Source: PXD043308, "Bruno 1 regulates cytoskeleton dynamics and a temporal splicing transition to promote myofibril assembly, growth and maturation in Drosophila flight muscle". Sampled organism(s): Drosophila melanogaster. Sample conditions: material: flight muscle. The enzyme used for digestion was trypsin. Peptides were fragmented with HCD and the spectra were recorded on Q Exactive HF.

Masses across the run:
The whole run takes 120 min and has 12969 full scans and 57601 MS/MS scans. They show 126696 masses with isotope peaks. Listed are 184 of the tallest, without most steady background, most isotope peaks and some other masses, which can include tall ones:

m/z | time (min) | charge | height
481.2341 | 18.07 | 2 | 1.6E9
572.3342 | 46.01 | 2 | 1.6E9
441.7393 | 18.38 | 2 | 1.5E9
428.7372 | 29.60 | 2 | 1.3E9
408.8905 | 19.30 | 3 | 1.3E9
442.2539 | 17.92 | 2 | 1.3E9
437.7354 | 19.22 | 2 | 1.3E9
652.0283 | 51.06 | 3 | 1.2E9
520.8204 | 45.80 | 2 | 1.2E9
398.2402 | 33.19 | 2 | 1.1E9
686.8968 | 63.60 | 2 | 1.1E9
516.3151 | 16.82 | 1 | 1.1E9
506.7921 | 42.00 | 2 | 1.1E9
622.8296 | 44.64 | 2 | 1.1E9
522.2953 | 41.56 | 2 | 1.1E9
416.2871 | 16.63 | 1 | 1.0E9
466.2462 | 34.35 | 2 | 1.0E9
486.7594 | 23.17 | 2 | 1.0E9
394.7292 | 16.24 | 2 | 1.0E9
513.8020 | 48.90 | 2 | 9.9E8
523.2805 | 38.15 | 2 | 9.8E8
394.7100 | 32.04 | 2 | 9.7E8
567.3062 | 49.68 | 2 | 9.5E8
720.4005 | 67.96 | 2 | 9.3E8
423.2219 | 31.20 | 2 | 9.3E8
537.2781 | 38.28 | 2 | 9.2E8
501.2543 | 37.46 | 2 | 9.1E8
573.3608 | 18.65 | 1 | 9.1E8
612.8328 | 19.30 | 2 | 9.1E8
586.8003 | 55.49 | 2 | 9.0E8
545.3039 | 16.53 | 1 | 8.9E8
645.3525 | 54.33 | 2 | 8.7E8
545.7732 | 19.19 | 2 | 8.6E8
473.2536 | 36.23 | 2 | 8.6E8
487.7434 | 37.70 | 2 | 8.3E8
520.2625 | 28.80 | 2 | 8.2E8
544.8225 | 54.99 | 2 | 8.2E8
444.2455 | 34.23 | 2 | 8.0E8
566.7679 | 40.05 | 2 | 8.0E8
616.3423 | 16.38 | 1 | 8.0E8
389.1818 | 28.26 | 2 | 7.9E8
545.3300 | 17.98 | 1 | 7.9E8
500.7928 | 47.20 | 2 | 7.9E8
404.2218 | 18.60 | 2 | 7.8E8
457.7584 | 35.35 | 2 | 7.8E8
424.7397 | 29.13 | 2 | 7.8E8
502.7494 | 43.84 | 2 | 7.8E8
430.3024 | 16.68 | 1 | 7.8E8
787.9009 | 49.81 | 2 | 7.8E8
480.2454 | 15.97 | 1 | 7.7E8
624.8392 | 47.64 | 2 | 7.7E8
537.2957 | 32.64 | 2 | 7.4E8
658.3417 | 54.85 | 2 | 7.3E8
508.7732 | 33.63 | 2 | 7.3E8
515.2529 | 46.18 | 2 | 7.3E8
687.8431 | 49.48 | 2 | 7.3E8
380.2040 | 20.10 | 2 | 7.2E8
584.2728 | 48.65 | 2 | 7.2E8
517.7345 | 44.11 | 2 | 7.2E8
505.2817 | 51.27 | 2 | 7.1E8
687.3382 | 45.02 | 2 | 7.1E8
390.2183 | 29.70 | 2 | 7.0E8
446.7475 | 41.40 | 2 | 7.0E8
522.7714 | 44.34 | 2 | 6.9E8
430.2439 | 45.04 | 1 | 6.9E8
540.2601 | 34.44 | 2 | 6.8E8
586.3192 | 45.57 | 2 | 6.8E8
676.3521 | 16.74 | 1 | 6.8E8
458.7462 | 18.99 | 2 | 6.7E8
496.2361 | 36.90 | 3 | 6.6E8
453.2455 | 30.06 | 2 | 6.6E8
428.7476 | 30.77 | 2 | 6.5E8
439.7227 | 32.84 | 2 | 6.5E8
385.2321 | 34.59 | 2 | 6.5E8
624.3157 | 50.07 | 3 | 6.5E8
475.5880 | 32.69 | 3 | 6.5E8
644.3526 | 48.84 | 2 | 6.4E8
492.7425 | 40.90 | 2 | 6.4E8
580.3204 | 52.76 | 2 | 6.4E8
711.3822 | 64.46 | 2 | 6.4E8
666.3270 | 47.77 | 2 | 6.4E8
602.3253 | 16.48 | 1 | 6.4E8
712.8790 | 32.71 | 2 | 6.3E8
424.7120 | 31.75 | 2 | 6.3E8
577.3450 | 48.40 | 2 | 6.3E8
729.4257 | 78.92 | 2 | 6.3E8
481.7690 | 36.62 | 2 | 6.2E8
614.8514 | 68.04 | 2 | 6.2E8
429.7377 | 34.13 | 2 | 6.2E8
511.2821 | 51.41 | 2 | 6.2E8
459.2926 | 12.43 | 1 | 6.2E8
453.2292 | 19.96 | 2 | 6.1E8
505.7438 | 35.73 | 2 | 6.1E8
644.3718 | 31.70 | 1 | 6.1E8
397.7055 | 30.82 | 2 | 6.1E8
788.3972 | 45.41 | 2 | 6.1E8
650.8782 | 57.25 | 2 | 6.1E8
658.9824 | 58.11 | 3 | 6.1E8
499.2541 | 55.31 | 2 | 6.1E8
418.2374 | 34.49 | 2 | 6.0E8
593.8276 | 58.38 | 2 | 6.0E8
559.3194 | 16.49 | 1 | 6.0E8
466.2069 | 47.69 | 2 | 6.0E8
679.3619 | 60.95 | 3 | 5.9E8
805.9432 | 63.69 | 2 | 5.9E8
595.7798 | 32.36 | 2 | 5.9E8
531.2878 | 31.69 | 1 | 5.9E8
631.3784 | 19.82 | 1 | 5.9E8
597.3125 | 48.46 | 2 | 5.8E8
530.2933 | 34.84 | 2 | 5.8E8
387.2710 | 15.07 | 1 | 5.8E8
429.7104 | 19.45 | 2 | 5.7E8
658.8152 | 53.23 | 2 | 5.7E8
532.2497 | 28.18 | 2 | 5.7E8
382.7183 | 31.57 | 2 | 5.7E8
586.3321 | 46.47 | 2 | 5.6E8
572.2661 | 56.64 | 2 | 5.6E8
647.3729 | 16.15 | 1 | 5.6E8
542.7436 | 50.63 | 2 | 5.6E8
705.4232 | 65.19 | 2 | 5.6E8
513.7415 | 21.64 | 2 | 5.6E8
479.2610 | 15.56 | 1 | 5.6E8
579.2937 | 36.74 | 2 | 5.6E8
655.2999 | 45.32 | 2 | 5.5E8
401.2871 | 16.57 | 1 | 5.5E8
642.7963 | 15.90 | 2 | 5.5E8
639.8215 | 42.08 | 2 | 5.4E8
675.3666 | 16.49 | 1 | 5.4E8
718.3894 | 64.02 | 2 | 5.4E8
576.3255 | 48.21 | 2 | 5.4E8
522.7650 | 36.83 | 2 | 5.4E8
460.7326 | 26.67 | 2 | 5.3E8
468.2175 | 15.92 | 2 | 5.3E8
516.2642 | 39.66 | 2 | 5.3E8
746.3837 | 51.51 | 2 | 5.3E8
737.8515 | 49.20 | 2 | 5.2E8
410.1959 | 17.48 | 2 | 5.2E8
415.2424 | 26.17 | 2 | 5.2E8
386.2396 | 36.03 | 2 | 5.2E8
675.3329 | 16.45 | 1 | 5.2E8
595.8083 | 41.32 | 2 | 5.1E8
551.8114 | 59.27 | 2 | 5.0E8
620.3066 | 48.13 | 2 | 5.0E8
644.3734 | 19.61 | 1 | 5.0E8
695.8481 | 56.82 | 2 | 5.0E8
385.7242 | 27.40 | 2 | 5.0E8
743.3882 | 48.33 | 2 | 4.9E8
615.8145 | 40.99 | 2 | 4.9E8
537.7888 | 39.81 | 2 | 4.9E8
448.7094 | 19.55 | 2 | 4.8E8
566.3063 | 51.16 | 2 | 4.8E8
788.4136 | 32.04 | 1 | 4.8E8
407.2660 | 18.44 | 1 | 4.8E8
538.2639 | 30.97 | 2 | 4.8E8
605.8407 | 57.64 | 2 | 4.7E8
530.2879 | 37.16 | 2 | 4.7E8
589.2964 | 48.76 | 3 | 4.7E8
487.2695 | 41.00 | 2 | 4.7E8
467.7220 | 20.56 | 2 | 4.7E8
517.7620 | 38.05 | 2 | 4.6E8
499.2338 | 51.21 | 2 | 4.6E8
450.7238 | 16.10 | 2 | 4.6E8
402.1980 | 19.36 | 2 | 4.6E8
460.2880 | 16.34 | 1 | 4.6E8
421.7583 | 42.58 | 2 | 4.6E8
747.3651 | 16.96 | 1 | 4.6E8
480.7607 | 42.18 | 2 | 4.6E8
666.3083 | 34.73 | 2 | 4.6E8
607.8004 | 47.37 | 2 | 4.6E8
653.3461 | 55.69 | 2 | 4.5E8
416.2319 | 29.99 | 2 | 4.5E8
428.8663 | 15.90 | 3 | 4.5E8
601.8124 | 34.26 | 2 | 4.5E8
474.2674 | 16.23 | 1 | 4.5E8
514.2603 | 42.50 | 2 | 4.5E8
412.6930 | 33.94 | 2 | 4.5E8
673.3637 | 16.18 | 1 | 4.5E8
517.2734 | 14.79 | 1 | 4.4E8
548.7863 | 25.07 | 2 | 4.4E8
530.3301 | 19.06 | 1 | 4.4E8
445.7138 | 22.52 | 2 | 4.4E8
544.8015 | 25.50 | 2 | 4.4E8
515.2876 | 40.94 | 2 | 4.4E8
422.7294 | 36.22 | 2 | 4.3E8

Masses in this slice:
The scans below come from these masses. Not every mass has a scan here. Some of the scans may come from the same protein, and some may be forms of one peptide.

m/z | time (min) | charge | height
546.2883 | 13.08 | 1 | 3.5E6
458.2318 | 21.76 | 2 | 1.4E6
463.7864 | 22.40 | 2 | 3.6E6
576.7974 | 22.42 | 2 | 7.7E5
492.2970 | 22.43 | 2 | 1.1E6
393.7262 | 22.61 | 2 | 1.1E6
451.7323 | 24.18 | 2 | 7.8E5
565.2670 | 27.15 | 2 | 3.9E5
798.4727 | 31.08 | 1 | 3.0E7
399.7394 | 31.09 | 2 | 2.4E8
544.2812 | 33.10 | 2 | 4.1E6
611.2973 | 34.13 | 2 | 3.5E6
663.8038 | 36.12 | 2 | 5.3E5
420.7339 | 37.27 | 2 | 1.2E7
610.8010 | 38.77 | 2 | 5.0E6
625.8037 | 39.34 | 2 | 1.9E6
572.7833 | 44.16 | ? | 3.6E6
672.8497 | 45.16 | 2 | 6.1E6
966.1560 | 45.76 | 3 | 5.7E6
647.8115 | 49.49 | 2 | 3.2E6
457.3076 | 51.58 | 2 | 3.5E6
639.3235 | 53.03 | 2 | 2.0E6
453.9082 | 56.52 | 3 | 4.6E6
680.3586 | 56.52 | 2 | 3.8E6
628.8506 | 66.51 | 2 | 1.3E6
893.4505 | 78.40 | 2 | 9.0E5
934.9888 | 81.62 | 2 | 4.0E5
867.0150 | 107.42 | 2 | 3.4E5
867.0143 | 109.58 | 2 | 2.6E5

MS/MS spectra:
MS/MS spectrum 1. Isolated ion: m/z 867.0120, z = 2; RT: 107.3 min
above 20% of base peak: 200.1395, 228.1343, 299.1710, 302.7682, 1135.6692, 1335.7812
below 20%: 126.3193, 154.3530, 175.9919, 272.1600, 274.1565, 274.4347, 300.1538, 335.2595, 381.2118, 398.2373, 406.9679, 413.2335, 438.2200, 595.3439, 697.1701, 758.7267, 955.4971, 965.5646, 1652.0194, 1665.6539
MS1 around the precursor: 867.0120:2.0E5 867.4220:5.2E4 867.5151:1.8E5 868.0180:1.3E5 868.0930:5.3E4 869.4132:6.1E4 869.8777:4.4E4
Peak labels: 200.14 is a2, 228.13 is b2, 272.16 is int GLT, 299.17 is b3, 381.21 is y3, 398.24 is b4, 595.34 is y5, 965.56 is y9, 1135.67 is y11, 1335.78 is y13
Best hit: NLAVSLGLTAVVTIAYK 0.90

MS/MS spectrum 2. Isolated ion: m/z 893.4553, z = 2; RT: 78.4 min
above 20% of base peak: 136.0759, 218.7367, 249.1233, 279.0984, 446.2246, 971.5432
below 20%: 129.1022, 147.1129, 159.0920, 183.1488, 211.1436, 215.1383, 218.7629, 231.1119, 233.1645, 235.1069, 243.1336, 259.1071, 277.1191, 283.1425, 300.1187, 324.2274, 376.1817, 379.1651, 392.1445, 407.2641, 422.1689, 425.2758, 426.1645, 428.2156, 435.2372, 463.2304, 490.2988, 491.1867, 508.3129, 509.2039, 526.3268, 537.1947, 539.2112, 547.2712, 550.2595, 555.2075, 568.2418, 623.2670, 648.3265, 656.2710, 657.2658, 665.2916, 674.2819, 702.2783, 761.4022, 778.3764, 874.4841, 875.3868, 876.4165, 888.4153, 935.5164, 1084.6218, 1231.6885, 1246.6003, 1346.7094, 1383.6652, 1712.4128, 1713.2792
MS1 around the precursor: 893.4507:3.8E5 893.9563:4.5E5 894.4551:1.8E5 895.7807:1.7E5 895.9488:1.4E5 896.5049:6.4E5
Peak labels: 129.10 is y1-H2O, 136.08 is imm Y, 147.11 is y1, 183.15 is int IP-CO, 211.14 is int IP, 215.14 is int LT, 249.12 is a2, 259.11 is b2-H2O, 277.12 is b2, 279.10 is int YD, 300.12 is int PSD, 324.23 is int IPL, 422.17 is b3-H2O, 425.28 is int PLLT, 426.16 is int FYD, 428.22 is y4-H2O, 446.22 is y4, 537.19 is b4-H2O, 547.27 is y5, 555.21 is b4, 648.33 is y6, 674.28 is a5, 702.28 is b5, 761.40 is y7, 874.48 is y8, 971.54 is y9, 1084.62 is y10, 1231.69 is y11, 1346.71 is y12
Best hit: EFYDFIPLLTTPSDK 0.99

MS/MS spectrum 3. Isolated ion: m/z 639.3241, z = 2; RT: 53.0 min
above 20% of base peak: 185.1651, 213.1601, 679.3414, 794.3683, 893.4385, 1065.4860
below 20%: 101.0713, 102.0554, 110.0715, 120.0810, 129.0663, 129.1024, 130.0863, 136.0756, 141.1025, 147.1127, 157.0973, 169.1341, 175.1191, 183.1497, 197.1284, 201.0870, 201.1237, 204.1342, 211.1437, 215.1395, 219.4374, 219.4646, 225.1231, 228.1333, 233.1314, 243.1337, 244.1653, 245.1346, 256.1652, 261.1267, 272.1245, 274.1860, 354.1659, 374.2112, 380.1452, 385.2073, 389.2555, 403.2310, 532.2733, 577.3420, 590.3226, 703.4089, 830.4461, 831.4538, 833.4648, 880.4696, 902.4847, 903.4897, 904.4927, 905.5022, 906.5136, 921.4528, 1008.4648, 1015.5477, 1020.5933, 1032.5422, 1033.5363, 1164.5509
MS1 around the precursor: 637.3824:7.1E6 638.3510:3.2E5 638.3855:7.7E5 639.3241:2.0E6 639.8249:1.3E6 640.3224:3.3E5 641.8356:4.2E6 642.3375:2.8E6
Peak labels: 102.06 is imm E, 120.08 is imm F, 129.10 is int VG-CO, 157.10 is int VG, 175.12 is y1, 185.17 is a2, 213.16 is b2, 272.12 is int VGD, 274.19 is y2, 385.21 is b4, 403.23 is y3, 532.27 is y4, 679.34 is y5, 794.37 is y6, 893.44 is y7, 1008.46 is y8, 1065.49 is y9, 1164.55 is y10
Best hit: LVGDVDFEEVR 0.99

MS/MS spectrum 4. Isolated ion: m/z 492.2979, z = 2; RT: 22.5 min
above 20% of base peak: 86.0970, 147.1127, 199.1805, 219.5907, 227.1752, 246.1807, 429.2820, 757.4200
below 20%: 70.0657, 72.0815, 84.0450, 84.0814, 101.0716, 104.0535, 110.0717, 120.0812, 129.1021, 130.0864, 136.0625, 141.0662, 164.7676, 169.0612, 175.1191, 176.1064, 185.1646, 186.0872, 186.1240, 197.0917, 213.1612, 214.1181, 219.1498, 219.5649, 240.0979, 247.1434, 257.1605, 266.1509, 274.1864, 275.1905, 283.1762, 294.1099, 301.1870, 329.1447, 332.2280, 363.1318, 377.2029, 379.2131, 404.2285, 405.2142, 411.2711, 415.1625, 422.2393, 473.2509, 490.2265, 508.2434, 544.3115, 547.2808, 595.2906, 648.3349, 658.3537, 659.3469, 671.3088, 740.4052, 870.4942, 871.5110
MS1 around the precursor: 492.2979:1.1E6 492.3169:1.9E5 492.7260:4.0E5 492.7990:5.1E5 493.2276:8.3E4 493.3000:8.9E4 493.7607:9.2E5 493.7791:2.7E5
Peak labels: 70.07 is imm P, 72.08 is imm V, 84.08 is imm K-NH3, 86.10 is imm L/I, 129.10 is y1-H2O, 130.09 is y1-NH3, 147.11 is y1, 185.16 is int LV-CO, 186.12 is int VN-CO, 199.18 is a2, 213.16 is int LV, 214.12 is int VN, 227.18 is b2, 283.18 is int PK(cam), 329.14 is int VND, 332.23 is y2, 379.21 is y6^2, 411.27 is y3-H2O, 429.28 is y3, 544.31 is y4, 658.35 is y5, 757.42 is y6
Best hit: ILVNDPK(cam)K 0.90

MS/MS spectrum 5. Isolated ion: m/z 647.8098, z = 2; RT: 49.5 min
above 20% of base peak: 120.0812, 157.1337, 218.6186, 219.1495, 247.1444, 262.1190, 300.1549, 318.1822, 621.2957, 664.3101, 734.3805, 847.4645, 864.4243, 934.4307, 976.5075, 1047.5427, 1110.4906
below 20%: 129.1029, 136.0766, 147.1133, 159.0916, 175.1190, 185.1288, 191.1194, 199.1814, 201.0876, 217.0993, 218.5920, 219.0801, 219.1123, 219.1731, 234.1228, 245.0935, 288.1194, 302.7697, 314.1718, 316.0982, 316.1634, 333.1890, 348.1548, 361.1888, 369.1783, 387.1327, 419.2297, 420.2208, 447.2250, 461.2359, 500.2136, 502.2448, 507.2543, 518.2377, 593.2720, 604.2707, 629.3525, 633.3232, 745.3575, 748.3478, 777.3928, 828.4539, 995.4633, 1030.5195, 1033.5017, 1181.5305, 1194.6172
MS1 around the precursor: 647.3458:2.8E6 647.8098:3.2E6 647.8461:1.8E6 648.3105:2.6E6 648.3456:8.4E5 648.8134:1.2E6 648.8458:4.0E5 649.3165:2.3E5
Peak labels: 157.13 is a2, 175.12 is y1, 185.13 is b2, 288.12 is int ESA, 300.15 is b3, 316.16 is y3-NH3, 333.19 is y3, 500.21 is b5-H2O, 593.27 is y5, 664.31 is y6, 777.39 is y7, 864.42 is y8, 995.46 is y9, 1110.49 is y10, 1181.53 is y11
Best hit: IADMSLAMESAR 0.99

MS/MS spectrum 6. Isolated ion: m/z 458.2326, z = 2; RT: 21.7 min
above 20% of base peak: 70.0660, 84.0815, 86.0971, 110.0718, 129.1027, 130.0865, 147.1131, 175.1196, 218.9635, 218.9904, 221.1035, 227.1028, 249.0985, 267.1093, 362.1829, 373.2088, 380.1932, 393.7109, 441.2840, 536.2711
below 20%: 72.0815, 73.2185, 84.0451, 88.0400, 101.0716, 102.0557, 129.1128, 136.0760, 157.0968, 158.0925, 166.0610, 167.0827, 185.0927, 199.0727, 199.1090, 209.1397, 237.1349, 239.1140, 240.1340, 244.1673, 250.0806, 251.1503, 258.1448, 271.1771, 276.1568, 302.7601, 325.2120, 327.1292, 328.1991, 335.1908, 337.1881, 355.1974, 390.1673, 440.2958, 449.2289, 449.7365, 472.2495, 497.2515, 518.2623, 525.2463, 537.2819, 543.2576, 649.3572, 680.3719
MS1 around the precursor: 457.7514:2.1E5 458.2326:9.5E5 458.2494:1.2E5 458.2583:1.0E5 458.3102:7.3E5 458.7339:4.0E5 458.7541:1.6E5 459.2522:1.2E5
Peak labels: 70.07 is imm P, 84.05 is imm E-H2O, 84.08 is imm K-NH3, 86.10 is imm L/I, 102.06 is a1, 110.07 is imm H, 129.10 is y1-H2O, 130.09 is y1-NH3, 136.08 is imm Y, 147.11 is y1, 199.11 is int PE-CO, 227.10 is int PE, 239.11 is a2, 249.10 is b2-H2O, 251.15 is int HL, 258.14 is y2-H2O, 267.11 is b2, 276.16 is y2, 355.20 is y3-H2O, 362.18 is b3-H2O, 373.21 is y3, 380.19 is b3, 390.17 is int YPE, 393.71 is y6^2, 449.23 is precursor-H2O^2, 518.26 is y4-H2O, 525.25 is b4-H2O, 536.27 is y4, 543.26 is b4, 649.36 is y5
Best hit: EHLYPEK 0.99

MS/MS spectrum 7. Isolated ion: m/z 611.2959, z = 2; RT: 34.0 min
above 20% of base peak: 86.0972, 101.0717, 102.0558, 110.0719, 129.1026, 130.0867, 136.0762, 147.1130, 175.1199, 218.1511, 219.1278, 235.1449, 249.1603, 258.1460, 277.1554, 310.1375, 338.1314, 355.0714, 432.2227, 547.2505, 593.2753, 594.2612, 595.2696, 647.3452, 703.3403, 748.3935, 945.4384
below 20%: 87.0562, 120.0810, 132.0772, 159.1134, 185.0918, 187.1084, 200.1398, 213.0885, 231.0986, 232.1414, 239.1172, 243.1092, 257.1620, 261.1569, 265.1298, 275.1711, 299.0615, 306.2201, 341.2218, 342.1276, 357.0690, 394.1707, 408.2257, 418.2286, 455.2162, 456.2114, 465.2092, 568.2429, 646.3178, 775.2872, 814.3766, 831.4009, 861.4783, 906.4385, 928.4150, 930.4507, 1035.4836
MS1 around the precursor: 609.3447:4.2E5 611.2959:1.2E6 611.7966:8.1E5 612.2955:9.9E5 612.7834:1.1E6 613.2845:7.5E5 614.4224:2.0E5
Peak labels: 86.10 is imm L/I, 87.06 is imm N, 101.07 is imm Q, 102.06 is imm E, 136.08 is imm Y, 175.12 is y1, 232.14 is y2, 249.16 is a2, 277.16 is b2, 432.22 is y4, 547.25 is y5, 646.32 is y6, 703.34 is y7, 814.38 is y8-NH3, 831.40 is y8, 928.42 is y9-NH3, 945.44 is y9
Best hit: LYNQGVDAEGR 0.99

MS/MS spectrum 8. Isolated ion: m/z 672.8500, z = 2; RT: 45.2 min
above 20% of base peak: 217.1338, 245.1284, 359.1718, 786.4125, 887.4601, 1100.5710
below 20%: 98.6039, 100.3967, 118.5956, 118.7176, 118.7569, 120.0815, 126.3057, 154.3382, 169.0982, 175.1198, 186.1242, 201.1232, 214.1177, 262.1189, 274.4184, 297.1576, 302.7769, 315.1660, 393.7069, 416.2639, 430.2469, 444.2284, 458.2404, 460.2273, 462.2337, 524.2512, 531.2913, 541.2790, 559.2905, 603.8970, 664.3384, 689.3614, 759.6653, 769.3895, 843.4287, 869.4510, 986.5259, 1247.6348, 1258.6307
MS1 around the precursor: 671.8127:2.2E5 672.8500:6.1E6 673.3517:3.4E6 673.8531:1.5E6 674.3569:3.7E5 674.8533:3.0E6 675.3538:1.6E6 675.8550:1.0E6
Peak labels: -
Best hit: unknown

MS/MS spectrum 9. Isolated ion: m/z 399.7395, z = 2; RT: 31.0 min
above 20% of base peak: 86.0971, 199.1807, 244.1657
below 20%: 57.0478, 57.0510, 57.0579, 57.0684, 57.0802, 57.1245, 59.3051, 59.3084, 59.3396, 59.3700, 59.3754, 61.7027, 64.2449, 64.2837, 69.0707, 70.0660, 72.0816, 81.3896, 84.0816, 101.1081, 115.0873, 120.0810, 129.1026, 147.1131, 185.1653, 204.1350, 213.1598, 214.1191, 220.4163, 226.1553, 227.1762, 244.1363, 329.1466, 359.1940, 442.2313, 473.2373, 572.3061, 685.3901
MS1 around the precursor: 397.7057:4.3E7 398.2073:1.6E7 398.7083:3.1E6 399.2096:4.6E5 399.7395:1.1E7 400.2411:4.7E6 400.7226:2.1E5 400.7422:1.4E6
Compared with scan 4, the neutral mass is about 185.12 Da lighter. The peaks in common include scan 4's b2 and y1. Moved by the same mass: scan 4's y3 to 244.17 (y2 here), y4 to 359.19 (y3 here), y5 to 473.24 (y4 here), y6 to 572.31 (y5 here).
Peak labels: 70.07 is imm P, 72.08 is imm V, 84.08 is imm K-NH3, 86.10 is imm L/I, 101.11 is imm K, 129.10 is y1-H2O, 147.11 is y1, 185.17 is int LV-CO, 199.18 is a2, 213.16 is int LV, 214.12 is int VN, 226.16 is y2-H2O, 227.18 is b2, 244.17 is y2, 329.15 is int VND, 359.19 is y3, 442.23 is int LVND, 473.24 is y4, 572.31 is y5, 685.39 is y6
Best hit: ILVNDPK 0.99

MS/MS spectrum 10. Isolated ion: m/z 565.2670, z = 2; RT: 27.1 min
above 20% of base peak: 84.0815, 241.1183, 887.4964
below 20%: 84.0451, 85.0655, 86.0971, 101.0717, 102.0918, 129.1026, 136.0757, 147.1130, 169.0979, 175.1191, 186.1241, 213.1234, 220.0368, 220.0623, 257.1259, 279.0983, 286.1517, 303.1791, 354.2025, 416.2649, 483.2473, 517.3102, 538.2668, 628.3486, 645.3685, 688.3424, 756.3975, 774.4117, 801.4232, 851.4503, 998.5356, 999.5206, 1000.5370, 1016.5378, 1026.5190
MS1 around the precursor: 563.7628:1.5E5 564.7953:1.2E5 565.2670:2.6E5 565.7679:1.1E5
Peak labels: 84.05 is imm E-H2O, 84.08 is imm K-NH3, 136.08 is imm Y, 175.12 is y1, 279.10 is b2, 286.15 is y2-H2O, 538.27 is y4, 851.45 is y7
Best hit: YDANKSFER 0.90

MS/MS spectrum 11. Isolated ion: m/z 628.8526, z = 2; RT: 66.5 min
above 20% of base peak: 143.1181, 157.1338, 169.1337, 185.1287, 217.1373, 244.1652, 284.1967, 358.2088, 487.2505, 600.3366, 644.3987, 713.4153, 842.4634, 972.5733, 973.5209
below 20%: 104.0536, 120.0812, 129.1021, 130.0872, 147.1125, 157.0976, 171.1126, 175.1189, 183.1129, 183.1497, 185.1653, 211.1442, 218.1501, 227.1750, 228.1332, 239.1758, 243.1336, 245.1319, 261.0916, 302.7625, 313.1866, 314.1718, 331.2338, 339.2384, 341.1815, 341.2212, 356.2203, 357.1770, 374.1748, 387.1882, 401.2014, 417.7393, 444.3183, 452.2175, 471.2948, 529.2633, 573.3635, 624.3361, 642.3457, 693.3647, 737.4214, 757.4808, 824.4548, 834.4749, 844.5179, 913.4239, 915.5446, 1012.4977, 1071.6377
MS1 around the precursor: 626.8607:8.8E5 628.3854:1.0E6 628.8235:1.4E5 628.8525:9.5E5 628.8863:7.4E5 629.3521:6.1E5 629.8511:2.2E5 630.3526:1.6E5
Peak labels: 104.05 is imm M, 129.10 is y1-H2O, 130.09 is y1-NH3, 143.12 is a2, 147.11 is y1, 171.11 is b2, 244.17 is y2, 284.20 is b3, 341.18 is y3-NH3, 356.22 is int ELI, 357.18 is int IEN, 358.21 is y3, 374.17 is int LME, 487.25 is y4, 600.34 is y5, 713.42 is y6, 824.45 is y7-H2O, 842.46 is y7
Best hit: GLLMELIENPK 0.99

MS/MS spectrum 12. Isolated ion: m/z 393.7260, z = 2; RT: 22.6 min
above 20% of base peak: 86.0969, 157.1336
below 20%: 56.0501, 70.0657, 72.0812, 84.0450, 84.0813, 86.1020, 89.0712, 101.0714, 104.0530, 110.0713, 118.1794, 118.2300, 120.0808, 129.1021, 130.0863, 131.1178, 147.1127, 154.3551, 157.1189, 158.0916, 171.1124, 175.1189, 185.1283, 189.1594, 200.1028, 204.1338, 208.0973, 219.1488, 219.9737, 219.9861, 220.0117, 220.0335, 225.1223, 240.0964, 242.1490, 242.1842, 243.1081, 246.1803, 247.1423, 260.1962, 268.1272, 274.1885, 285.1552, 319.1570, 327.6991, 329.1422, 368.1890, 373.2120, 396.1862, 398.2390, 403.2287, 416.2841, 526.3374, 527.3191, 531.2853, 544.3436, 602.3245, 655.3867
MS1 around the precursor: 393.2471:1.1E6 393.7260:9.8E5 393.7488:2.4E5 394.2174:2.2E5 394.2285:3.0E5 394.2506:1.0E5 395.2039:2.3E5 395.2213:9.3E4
Peak labels: 72.08 is imm V, 84.05 is imm E-H2O, 86.10 is imm L/I, 101.07 is imm Q, 157.13 is a2, 158.09 is y1-NH3, 175.12 is y1, 185.13 is b2, 200.10 is int AQ, 274.19 is y2, 329.14 is int AQE, 403.23 is y3, 531.29 is y4, 602.32 is y5
Best hit: AIAQEVR 0.90; or LAAQDLR 0.10
The evidence is split between these peptides.

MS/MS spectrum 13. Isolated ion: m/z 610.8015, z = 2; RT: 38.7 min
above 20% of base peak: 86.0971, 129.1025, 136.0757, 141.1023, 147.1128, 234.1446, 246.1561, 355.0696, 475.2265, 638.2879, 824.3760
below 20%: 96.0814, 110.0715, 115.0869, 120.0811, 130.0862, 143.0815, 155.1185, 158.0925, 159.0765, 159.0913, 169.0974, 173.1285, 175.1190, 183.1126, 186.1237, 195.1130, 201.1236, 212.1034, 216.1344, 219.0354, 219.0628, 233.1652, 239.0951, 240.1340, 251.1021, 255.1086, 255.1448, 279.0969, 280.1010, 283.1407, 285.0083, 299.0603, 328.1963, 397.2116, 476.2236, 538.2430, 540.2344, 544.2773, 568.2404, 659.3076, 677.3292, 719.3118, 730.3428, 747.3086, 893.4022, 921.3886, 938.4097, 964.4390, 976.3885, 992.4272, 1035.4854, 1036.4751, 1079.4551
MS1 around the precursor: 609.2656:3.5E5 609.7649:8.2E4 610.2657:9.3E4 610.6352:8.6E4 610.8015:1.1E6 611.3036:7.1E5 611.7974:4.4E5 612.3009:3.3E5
Peak labels: 120.08 is imm F, 129.10 is y1-H2O, 130.09 is y1-NH3, 136.08 is imm Y, 147.11 is y1, 216.13 is y2-H2O, 234.14 is y2, 240.13 is b2-NH3, 328.20 is b3, 397.21 is y3, 544.28 is y4, 659.31 is y5, 677.33 is b6, 730.34 is y6, 893.40 is y7, 964.44 is y8, 1035.49 is y9
Best hit: K(cam)AAYADFYSK 0.55; or (cam)-KAAYADFYSK 0.35
Localization is not certain.

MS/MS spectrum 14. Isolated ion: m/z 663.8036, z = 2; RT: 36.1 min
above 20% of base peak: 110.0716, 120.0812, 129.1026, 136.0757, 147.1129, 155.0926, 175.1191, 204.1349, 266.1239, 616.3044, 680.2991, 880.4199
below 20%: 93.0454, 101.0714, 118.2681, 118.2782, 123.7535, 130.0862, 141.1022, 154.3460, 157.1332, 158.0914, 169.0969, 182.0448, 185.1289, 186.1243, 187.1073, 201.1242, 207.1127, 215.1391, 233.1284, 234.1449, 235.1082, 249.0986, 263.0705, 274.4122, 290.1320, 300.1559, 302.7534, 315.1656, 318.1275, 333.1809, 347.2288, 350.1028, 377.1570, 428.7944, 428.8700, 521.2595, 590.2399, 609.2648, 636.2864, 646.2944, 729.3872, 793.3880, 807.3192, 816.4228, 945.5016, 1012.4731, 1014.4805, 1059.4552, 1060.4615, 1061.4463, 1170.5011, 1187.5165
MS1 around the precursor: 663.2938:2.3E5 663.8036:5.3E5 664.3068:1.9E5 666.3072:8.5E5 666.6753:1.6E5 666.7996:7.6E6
Against scan 5, this peptide measures about 31.99 Da heavier. Recurring here: scan 5's b2, b3 and y1.
Peak labels: 157.13 is a2, 158.09 is y1-NH3, 175.12 is y1, 185.13 is b2, 300.16 is b3, 609.26 is y5, 616.30 is y6-CH4SO, 680.30 is y6, 729.39 is y7-CH4SO, 793.39 is y7, 816.42 is y8-CH4SO, 880.42 is y8
Best hit: IADM(ox)SLAM(ox)ESAR 0.99

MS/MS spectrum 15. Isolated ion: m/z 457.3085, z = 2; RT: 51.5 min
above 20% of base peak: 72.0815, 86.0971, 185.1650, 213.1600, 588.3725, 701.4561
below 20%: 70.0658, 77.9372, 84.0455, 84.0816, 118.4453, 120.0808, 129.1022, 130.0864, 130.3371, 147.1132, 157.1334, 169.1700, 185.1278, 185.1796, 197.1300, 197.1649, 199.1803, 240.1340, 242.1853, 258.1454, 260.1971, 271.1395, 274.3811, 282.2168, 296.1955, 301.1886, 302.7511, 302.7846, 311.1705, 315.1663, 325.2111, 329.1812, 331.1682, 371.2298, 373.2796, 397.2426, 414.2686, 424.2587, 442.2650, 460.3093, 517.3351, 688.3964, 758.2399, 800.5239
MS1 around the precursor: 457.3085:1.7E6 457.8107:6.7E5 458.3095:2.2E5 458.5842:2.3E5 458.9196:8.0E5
Peak labels: 72.08 is imm V, 84.08 is imm K-NH3, 86.10 is imm L/I, 129.10 is y1-H2O, 130.09 is y1-NH3, 147.11 is y1, 157.13 is int IA-CO, 185.13 is int IA, 185.17 is a2, 213.16 is b2, 240.13 is int GSI-H2O, 242.19 is y2-H2O, 258.15 is int GSI, 260.20 is y2, 329.18 is int IAGS, 371.23 is int GSIL, 373.28 is y3, 460.31 is y4, 517.34 is y5, 588.37 is y6, 701.46 is y7, 800.52 is y8
Best hit: LVIAGSILK 0.99

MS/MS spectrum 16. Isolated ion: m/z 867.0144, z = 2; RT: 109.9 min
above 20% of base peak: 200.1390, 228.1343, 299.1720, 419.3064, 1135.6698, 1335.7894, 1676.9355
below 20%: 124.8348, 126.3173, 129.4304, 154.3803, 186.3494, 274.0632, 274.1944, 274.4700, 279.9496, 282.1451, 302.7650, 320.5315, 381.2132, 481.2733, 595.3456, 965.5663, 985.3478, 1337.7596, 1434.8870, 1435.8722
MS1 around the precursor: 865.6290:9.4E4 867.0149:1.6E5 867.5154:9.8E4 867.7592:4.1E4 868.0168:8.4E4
The same precursor as scan 1, but 3 min later. Recurring here: that scan's b2, b3, y3, y5, y9, y11 and y13.
Peak labels: 200.14 is a2, 228.13 is b2, 282.15 is b3-NH3, 299.17 is b3, 381.21 is y3, 595.35 is y5, 965.57 is y9, 1135.67 is y11, 1335.79 is y13
Best hit: NLAVSLGLTAVVTIAYK 0.90

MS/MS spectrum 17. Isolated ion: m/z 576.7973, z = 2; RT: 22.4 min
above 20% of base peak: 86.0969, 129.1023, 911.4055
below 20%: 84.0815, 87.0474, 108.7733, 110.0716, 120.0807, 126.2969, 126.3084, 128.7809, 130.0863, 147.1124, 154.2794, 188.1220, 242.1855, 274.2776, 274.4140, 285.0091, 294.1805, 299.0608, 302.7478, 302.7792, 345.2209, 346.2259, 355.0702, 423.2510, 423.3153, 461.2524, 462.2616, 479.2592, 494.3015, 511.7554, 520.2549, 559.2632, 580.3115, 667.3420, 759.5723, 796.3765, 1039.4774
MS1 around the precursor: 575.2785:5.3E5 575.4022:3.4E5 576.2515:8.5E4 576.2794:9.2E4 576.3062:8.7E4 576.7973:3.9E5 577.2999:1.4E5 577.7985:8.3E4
Peak labels: 84.08 is imm K-NH3, 86.10 is imm L/I, 120.08 is imm F, 129.10 is y1-H2O, 130.09 is y1-NH3, 147.11 is y1, 242.19 is b2, 294.18 is y2, 461.25 is y4-H2O, 479.26 is y4, 520.25 is y9^2, 580.31 is y5, 667.34 is y6, 796.38 is y7, 911.41 is y8
Best hit: IKDESTGQFK 0.99

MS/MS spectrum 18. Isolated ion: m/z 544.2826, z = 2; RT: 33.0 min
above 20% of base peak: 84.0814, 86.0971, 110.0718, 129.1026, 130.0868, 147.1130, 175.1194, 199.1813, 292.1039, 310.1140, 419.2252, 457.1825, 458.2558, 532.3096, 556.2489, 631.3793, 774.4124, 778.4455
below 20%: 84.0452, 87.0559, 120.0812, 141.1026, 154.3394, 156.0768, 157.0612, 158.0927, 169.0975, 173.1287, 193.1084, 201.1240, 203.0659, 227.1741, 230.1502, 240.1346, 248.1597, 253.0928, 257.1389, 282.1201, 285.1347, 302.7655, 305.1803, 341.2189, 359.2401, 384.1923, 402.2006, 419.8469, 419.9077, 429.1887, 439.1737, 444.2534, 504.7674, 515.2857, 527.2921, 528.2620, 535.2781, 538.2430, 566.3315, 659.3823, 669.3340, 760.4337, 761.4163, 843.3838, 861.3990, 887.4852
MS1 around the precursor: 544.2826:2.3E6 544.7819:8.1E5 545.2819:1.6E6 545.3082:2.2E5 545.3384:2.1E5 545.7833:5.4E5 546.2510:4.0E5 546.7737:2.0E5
Peak labels: 84.08 is imm K-NH3, 86.10 is imm L/I, 87.06 is imm N, 110.07 is imm H, 120.08 is imm F, 129.10 is y1-H2O, 130.09 is y1-NH3, 147.11 is y1, 230.15 is y2-H2O, 248.16 is y2, 253.09 is int DH, 257.14 is int HF-CO, 282.12 is a3, 285.13 is int HF, 292.10 is b3-H2O, 305.18 is y3, 310.11 is b3, 402.20 is y4-NH3, 419.23 is y4, 429.19 is a4, 439.17 is b4-H2O, 457.18 is b4, 458.26 is y8^2, 515.29 is y5-NH3, 532.31 is y5, 535.28 is precursor-H2O^2, 538.24 is b5-H2O, 556.25 is b5, 631.38 is y6, 669.33 is b6, 760.43 is y7-H2O, 761.42 is y7-NH3, 778.45 is y7
Best hit: GDHFVLNGTK 0.99

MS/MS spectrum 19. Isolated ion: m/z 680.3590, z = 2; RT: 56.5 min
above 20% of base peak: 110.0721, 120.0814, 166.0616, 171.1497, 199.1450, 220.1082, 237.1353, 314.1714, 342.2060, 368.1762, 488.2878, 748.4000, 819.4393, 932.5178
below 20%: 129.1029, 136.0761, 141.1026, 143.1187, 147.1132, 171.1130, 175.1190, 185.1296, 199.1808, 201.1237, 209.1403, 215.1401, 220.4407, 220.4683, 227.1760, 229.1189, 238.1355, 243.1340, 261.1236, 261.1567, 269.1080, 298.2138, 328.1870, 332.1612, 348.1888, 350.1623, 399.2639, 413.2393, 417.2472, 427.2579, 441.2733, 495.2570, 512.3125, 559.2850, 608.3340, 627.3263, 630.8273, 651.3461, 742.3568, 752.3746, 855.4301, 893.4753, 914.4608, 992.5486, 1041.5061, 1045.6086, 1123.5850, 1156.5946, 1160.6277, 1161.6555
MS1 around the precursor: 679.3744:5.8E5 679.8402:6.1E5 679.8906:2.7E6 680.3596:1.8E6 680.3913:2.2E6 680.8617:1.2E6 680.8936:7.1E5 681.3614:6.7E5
Peak labels: 110.07 is imm H, 120.08 is imm F, 129.10 is y1-H2O, 147.11 is y1, 209.14 is a2, 237.14 is b2, 261.16 is y2, 342.21 is int IDI, 348.19 is y3, 350.16 is b3-H2O, 368.18 is b3, 495.26 is y4, 630.83 is y11^2, 752.37 is b7, 893.48 is y8, 992.55 is y9, 1123.59 is y10
Best hit: VHMVGIDIFSNK 0.99

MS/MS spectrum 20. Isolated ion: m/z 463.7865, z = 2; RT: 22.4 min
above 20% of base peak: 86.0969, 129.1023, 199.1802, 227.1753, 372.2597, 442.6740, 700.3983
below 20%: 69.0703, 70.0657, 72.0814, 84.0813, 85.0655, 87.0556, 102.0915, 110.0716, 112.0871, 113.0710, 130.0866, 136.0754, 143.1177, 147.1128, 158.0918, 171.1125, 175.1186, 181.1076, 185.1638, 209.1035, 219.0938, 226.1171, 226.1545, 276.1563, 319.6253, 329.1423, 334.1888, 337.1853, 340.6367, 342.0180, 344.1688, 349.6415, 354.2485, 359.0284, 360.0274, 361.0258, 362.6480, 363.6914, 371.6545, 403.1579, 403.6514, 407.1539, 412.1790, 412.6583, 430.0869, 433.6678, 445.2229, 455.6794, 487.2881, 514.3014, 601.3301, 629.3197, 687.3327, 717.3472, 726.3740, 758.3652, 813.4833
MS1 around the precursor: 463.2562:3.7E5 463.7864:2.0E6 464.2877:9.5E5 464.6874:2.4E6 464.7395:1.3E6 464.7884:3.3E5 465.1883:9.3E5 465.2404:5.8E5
Against scan 4, the neutral mass is about 57.02 Da lighter. Recurring here: scan 4's b2 and y1. Moved by the same mass: that scan's y3 to 372.26, y4 to 487.29, y5 to 601.33, y6 to 700.40.
Peak labels: 70.07 is imm P, 72.08 is imm V, 84.08 is imm K-NH3, 86.10 is imm L/I, 87.06 is imm N, 129.10 is y1-H2O, 130.09 is y1-NH3, 147.11 is y1, 199.18 is a2, 226.15 is int PK, 227.18 is b2, 354.25 is y3-H2O, 372.26 is y3, 487.29 is y4, 601.33 is y5, 700.40 is y6, 813.48 is y7
Best hit: ILVNDPKK 0.99

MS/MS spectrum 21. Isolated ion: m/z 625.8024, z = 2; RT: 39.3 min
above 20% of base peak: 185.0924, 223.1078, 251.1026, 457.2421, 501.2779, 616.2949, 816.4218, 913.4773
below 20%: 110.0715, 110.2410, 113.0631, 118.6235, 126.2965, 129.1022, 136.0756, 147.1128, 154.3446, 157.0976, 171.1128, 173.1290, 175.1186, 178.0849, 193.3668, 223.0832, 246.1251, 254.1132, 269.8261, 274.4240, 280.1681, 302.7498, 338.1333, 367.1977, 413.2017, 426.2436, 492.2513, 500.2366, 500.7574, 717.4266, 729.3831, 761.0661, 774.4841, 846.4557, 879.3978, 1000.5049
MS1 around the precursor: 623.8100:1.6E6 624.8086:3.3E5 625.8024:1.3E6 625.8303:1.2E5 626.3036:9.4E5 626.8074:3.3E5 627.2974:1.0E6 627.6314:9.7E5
Peak labels: 136.08 is imm Y, 157.10 is int SP-CO, 175.12 is y1, 185.09 is int SP, 223.11 is a2, 251.10 is b2, 338.13 is b3, 413.20 is int PSID, 457.24 is y8^2, 500.76 is y9^2, 501.28 is y4, 729.38 is y6, 816.42 is y7, 913.48 is y8, 1000.50 is y9
Best hit: SYSPSIDPQTR 0.99

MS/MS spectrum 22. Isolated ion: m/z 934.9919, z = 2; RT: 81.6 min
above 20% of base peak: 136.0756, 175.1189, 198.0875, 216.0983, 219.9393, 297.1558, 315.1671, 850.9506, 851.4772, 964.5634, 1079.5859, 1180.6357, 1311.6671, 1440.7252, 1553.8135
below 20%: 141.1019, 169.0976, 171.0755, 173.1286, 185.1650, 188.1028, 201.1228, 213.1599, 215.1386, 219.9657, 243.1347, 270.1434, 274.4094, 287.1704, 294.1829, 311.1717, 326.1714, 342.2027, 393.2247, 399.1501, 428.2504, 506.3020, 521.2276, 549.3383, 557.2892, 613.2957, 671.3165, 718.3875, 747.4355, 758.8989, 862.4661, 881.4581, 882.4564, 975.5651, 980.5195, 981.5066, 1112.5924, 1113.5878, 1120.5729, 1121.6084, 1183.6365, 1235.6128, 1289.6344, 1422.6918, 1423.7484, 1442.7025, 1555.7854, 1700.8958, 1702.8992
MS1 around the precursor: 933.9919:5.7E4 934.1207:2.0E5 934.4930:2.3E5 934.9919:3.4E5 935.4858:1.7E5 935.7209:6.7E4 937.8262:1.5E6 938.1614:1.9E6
Peak labels: 173.13 is int TV-CO, 175.12 is y1, 185.17 is int VL-CO, 188.10 is a2, 198.09 is b2-H2O, 201.12 is int TV, 213.16 is int VL, 215.14 is int LE-CO, 216.10 is b2, 243.13 is int LE, 287.17 is a3, 297.16 is b3-H2O, 315.17 is b3, 326.17 is int DLP, 342.20 is int VLE, 428.25 is b4, 506.30 is y4, 557.29 is b5, 671.32 is b6-NH3, 851.48 is y7, 964.56 is y8, 1079.59 is y9, 1180.64 is y10, 1311.67 is y11, 1422.69 is y12-H2O, 1440.73 is y12, 1553.81 is y13
Best hit: NTVLEMTDLPTFAFLR via the M+1 peak 0.99

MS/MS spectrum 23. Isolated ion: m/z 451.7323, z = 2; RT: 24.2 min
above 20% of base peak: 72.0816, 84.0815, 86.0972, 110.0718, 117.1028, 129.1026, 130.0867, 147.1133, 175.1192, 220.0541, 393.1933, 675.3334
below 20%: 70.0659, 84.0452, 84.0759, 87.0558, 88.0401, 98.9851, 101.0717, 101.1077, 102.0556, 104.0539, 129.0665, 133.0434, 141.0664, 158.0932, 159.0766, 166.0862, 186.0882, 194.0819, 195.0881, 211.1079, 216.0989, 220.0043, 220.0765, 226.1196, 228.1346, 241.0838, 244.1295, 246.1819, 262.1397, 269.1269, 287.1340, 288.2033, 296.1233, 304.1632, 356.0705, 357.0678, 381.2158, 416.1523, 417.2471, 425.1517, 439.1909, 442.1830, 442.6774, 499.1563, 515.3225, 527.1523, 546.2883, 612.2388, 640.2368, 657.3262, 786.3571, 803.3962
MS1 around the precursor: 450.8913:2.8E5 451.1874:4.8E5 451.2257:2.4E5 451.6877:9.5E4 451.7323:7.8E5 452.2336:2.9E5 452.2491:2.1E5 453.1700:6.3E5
Peak labels: 72.08 is imm V, 84.05 is imm E-H2O, 86.10 is imm L/I, 101.07 is imm Q, 102.06 is imm E, 158.09 is y1-NH3, 175.12 is y1, 211.11 is b2-NH3, 228.13 is b2, 287.13 is y2-NH3, 304.16 is y2, 393.19 is y6-H2O^2, 417.25 is y3, 546.29 is y4, 657.33 is y5-H2O, 675.33 is y5, 786.36 is y6-NH3, 803.40 is y6
Best hit: VQEEIER 0.95

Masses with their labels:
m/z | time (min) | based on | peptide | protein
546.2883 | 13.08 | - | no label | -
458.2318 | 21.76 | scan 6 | EHLYPEK | Arc42
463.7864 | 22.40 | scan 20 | ILVNDPKK | cype
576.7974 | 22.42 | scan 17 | IKDESTGQFK | Nmdmc
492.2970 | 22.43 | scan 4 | ILVNDPK(cam)K | cype
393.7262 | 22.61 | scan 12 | AIAQEVR | Nmdmc
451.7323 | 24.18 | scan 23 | VQEEIER | Ca-beta
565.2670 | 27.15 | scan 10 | YDANKSFER | cype
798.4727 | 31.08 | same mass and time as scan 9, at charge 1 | ILVNDPK | cype
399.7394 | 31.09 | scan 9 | ILVNDPK | cype
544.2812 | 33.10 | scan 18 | GDHFVLNGTK | Arc42
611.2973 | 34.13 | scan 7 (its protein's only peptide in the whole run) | LYNQGVDAEGR | RE38146p (Q7JZE8) (rests on one peptide)
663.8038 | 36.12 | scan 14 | IADM(ox)SLAM(ox)ESAR | Arc42
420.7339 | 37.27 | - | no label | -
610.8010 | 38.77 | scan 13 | K(cam)AAYADFYSK (site uncertain) | cype
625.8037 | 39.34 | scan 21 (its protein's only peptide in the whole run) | SYSPSIDPQTR | Tsp5D (rests on one peptide)
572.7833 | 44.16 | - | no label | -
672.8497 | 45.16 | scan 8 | no label | -
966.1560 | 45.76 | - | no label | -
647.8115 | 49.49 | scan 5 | IADMSLAMESAR | Arc42
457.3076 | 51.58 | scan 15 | LVIAGSILK | Arc42
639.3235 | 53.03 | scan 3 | LVGDVDFEEVR | Nmdmc
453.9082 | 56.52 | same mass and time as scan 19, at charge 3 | VHMVGIDIFSNK | eEF5
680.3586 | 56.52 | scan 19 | VHMVGIDIFSNK | eEF5
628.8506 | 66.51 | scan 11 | GLLMELIENPK | Ugt49B1
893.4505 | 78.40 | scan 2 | EFYDFIPLLTTPSDK | Jheh2
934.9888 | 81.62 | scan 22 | NTVLEMTDLPTFAFLR via the M+1 peak | Ugt49B1
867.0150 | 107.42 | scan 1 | NLAVSLGLTAVVTIAYK | cype
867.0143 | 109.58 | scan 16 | NLAVSLGLTAVVTIAYK | cype

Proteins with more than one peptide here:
- Scans 1, 4, 9, 10, 13, 16 and 20: 5 peptides of Cyclope, isoform A (cype, Q9VMS1). These scans cover residues 25-67 of its 77 residues.
- Scans 3, 12 and 17: 3 peptides of Bifunctional methylenetetrahydrofolate dehydrogenase/cyclohydrolase, mitochondrial (Nmdmc, Q04448). These scans cover residues 15-21 and 250-270 of its 309 residues.
- Scans 5, 6, 14, 15 and 18: 4 peptides of Short-chain specific acyl-CoA dehydrogenase, mitochondrial (Arc42, Q9VDT1). These scans cover residues 56-62, 167-176, 307-318 and 393-401 of its 405 residues.
- Scans 11 and 22: 2 peptides of UDP-glucuronosyltransferase (Ugt49B1, Q9W2J4). These scans cover residues 95-110 and 429-439 of its 532 residues.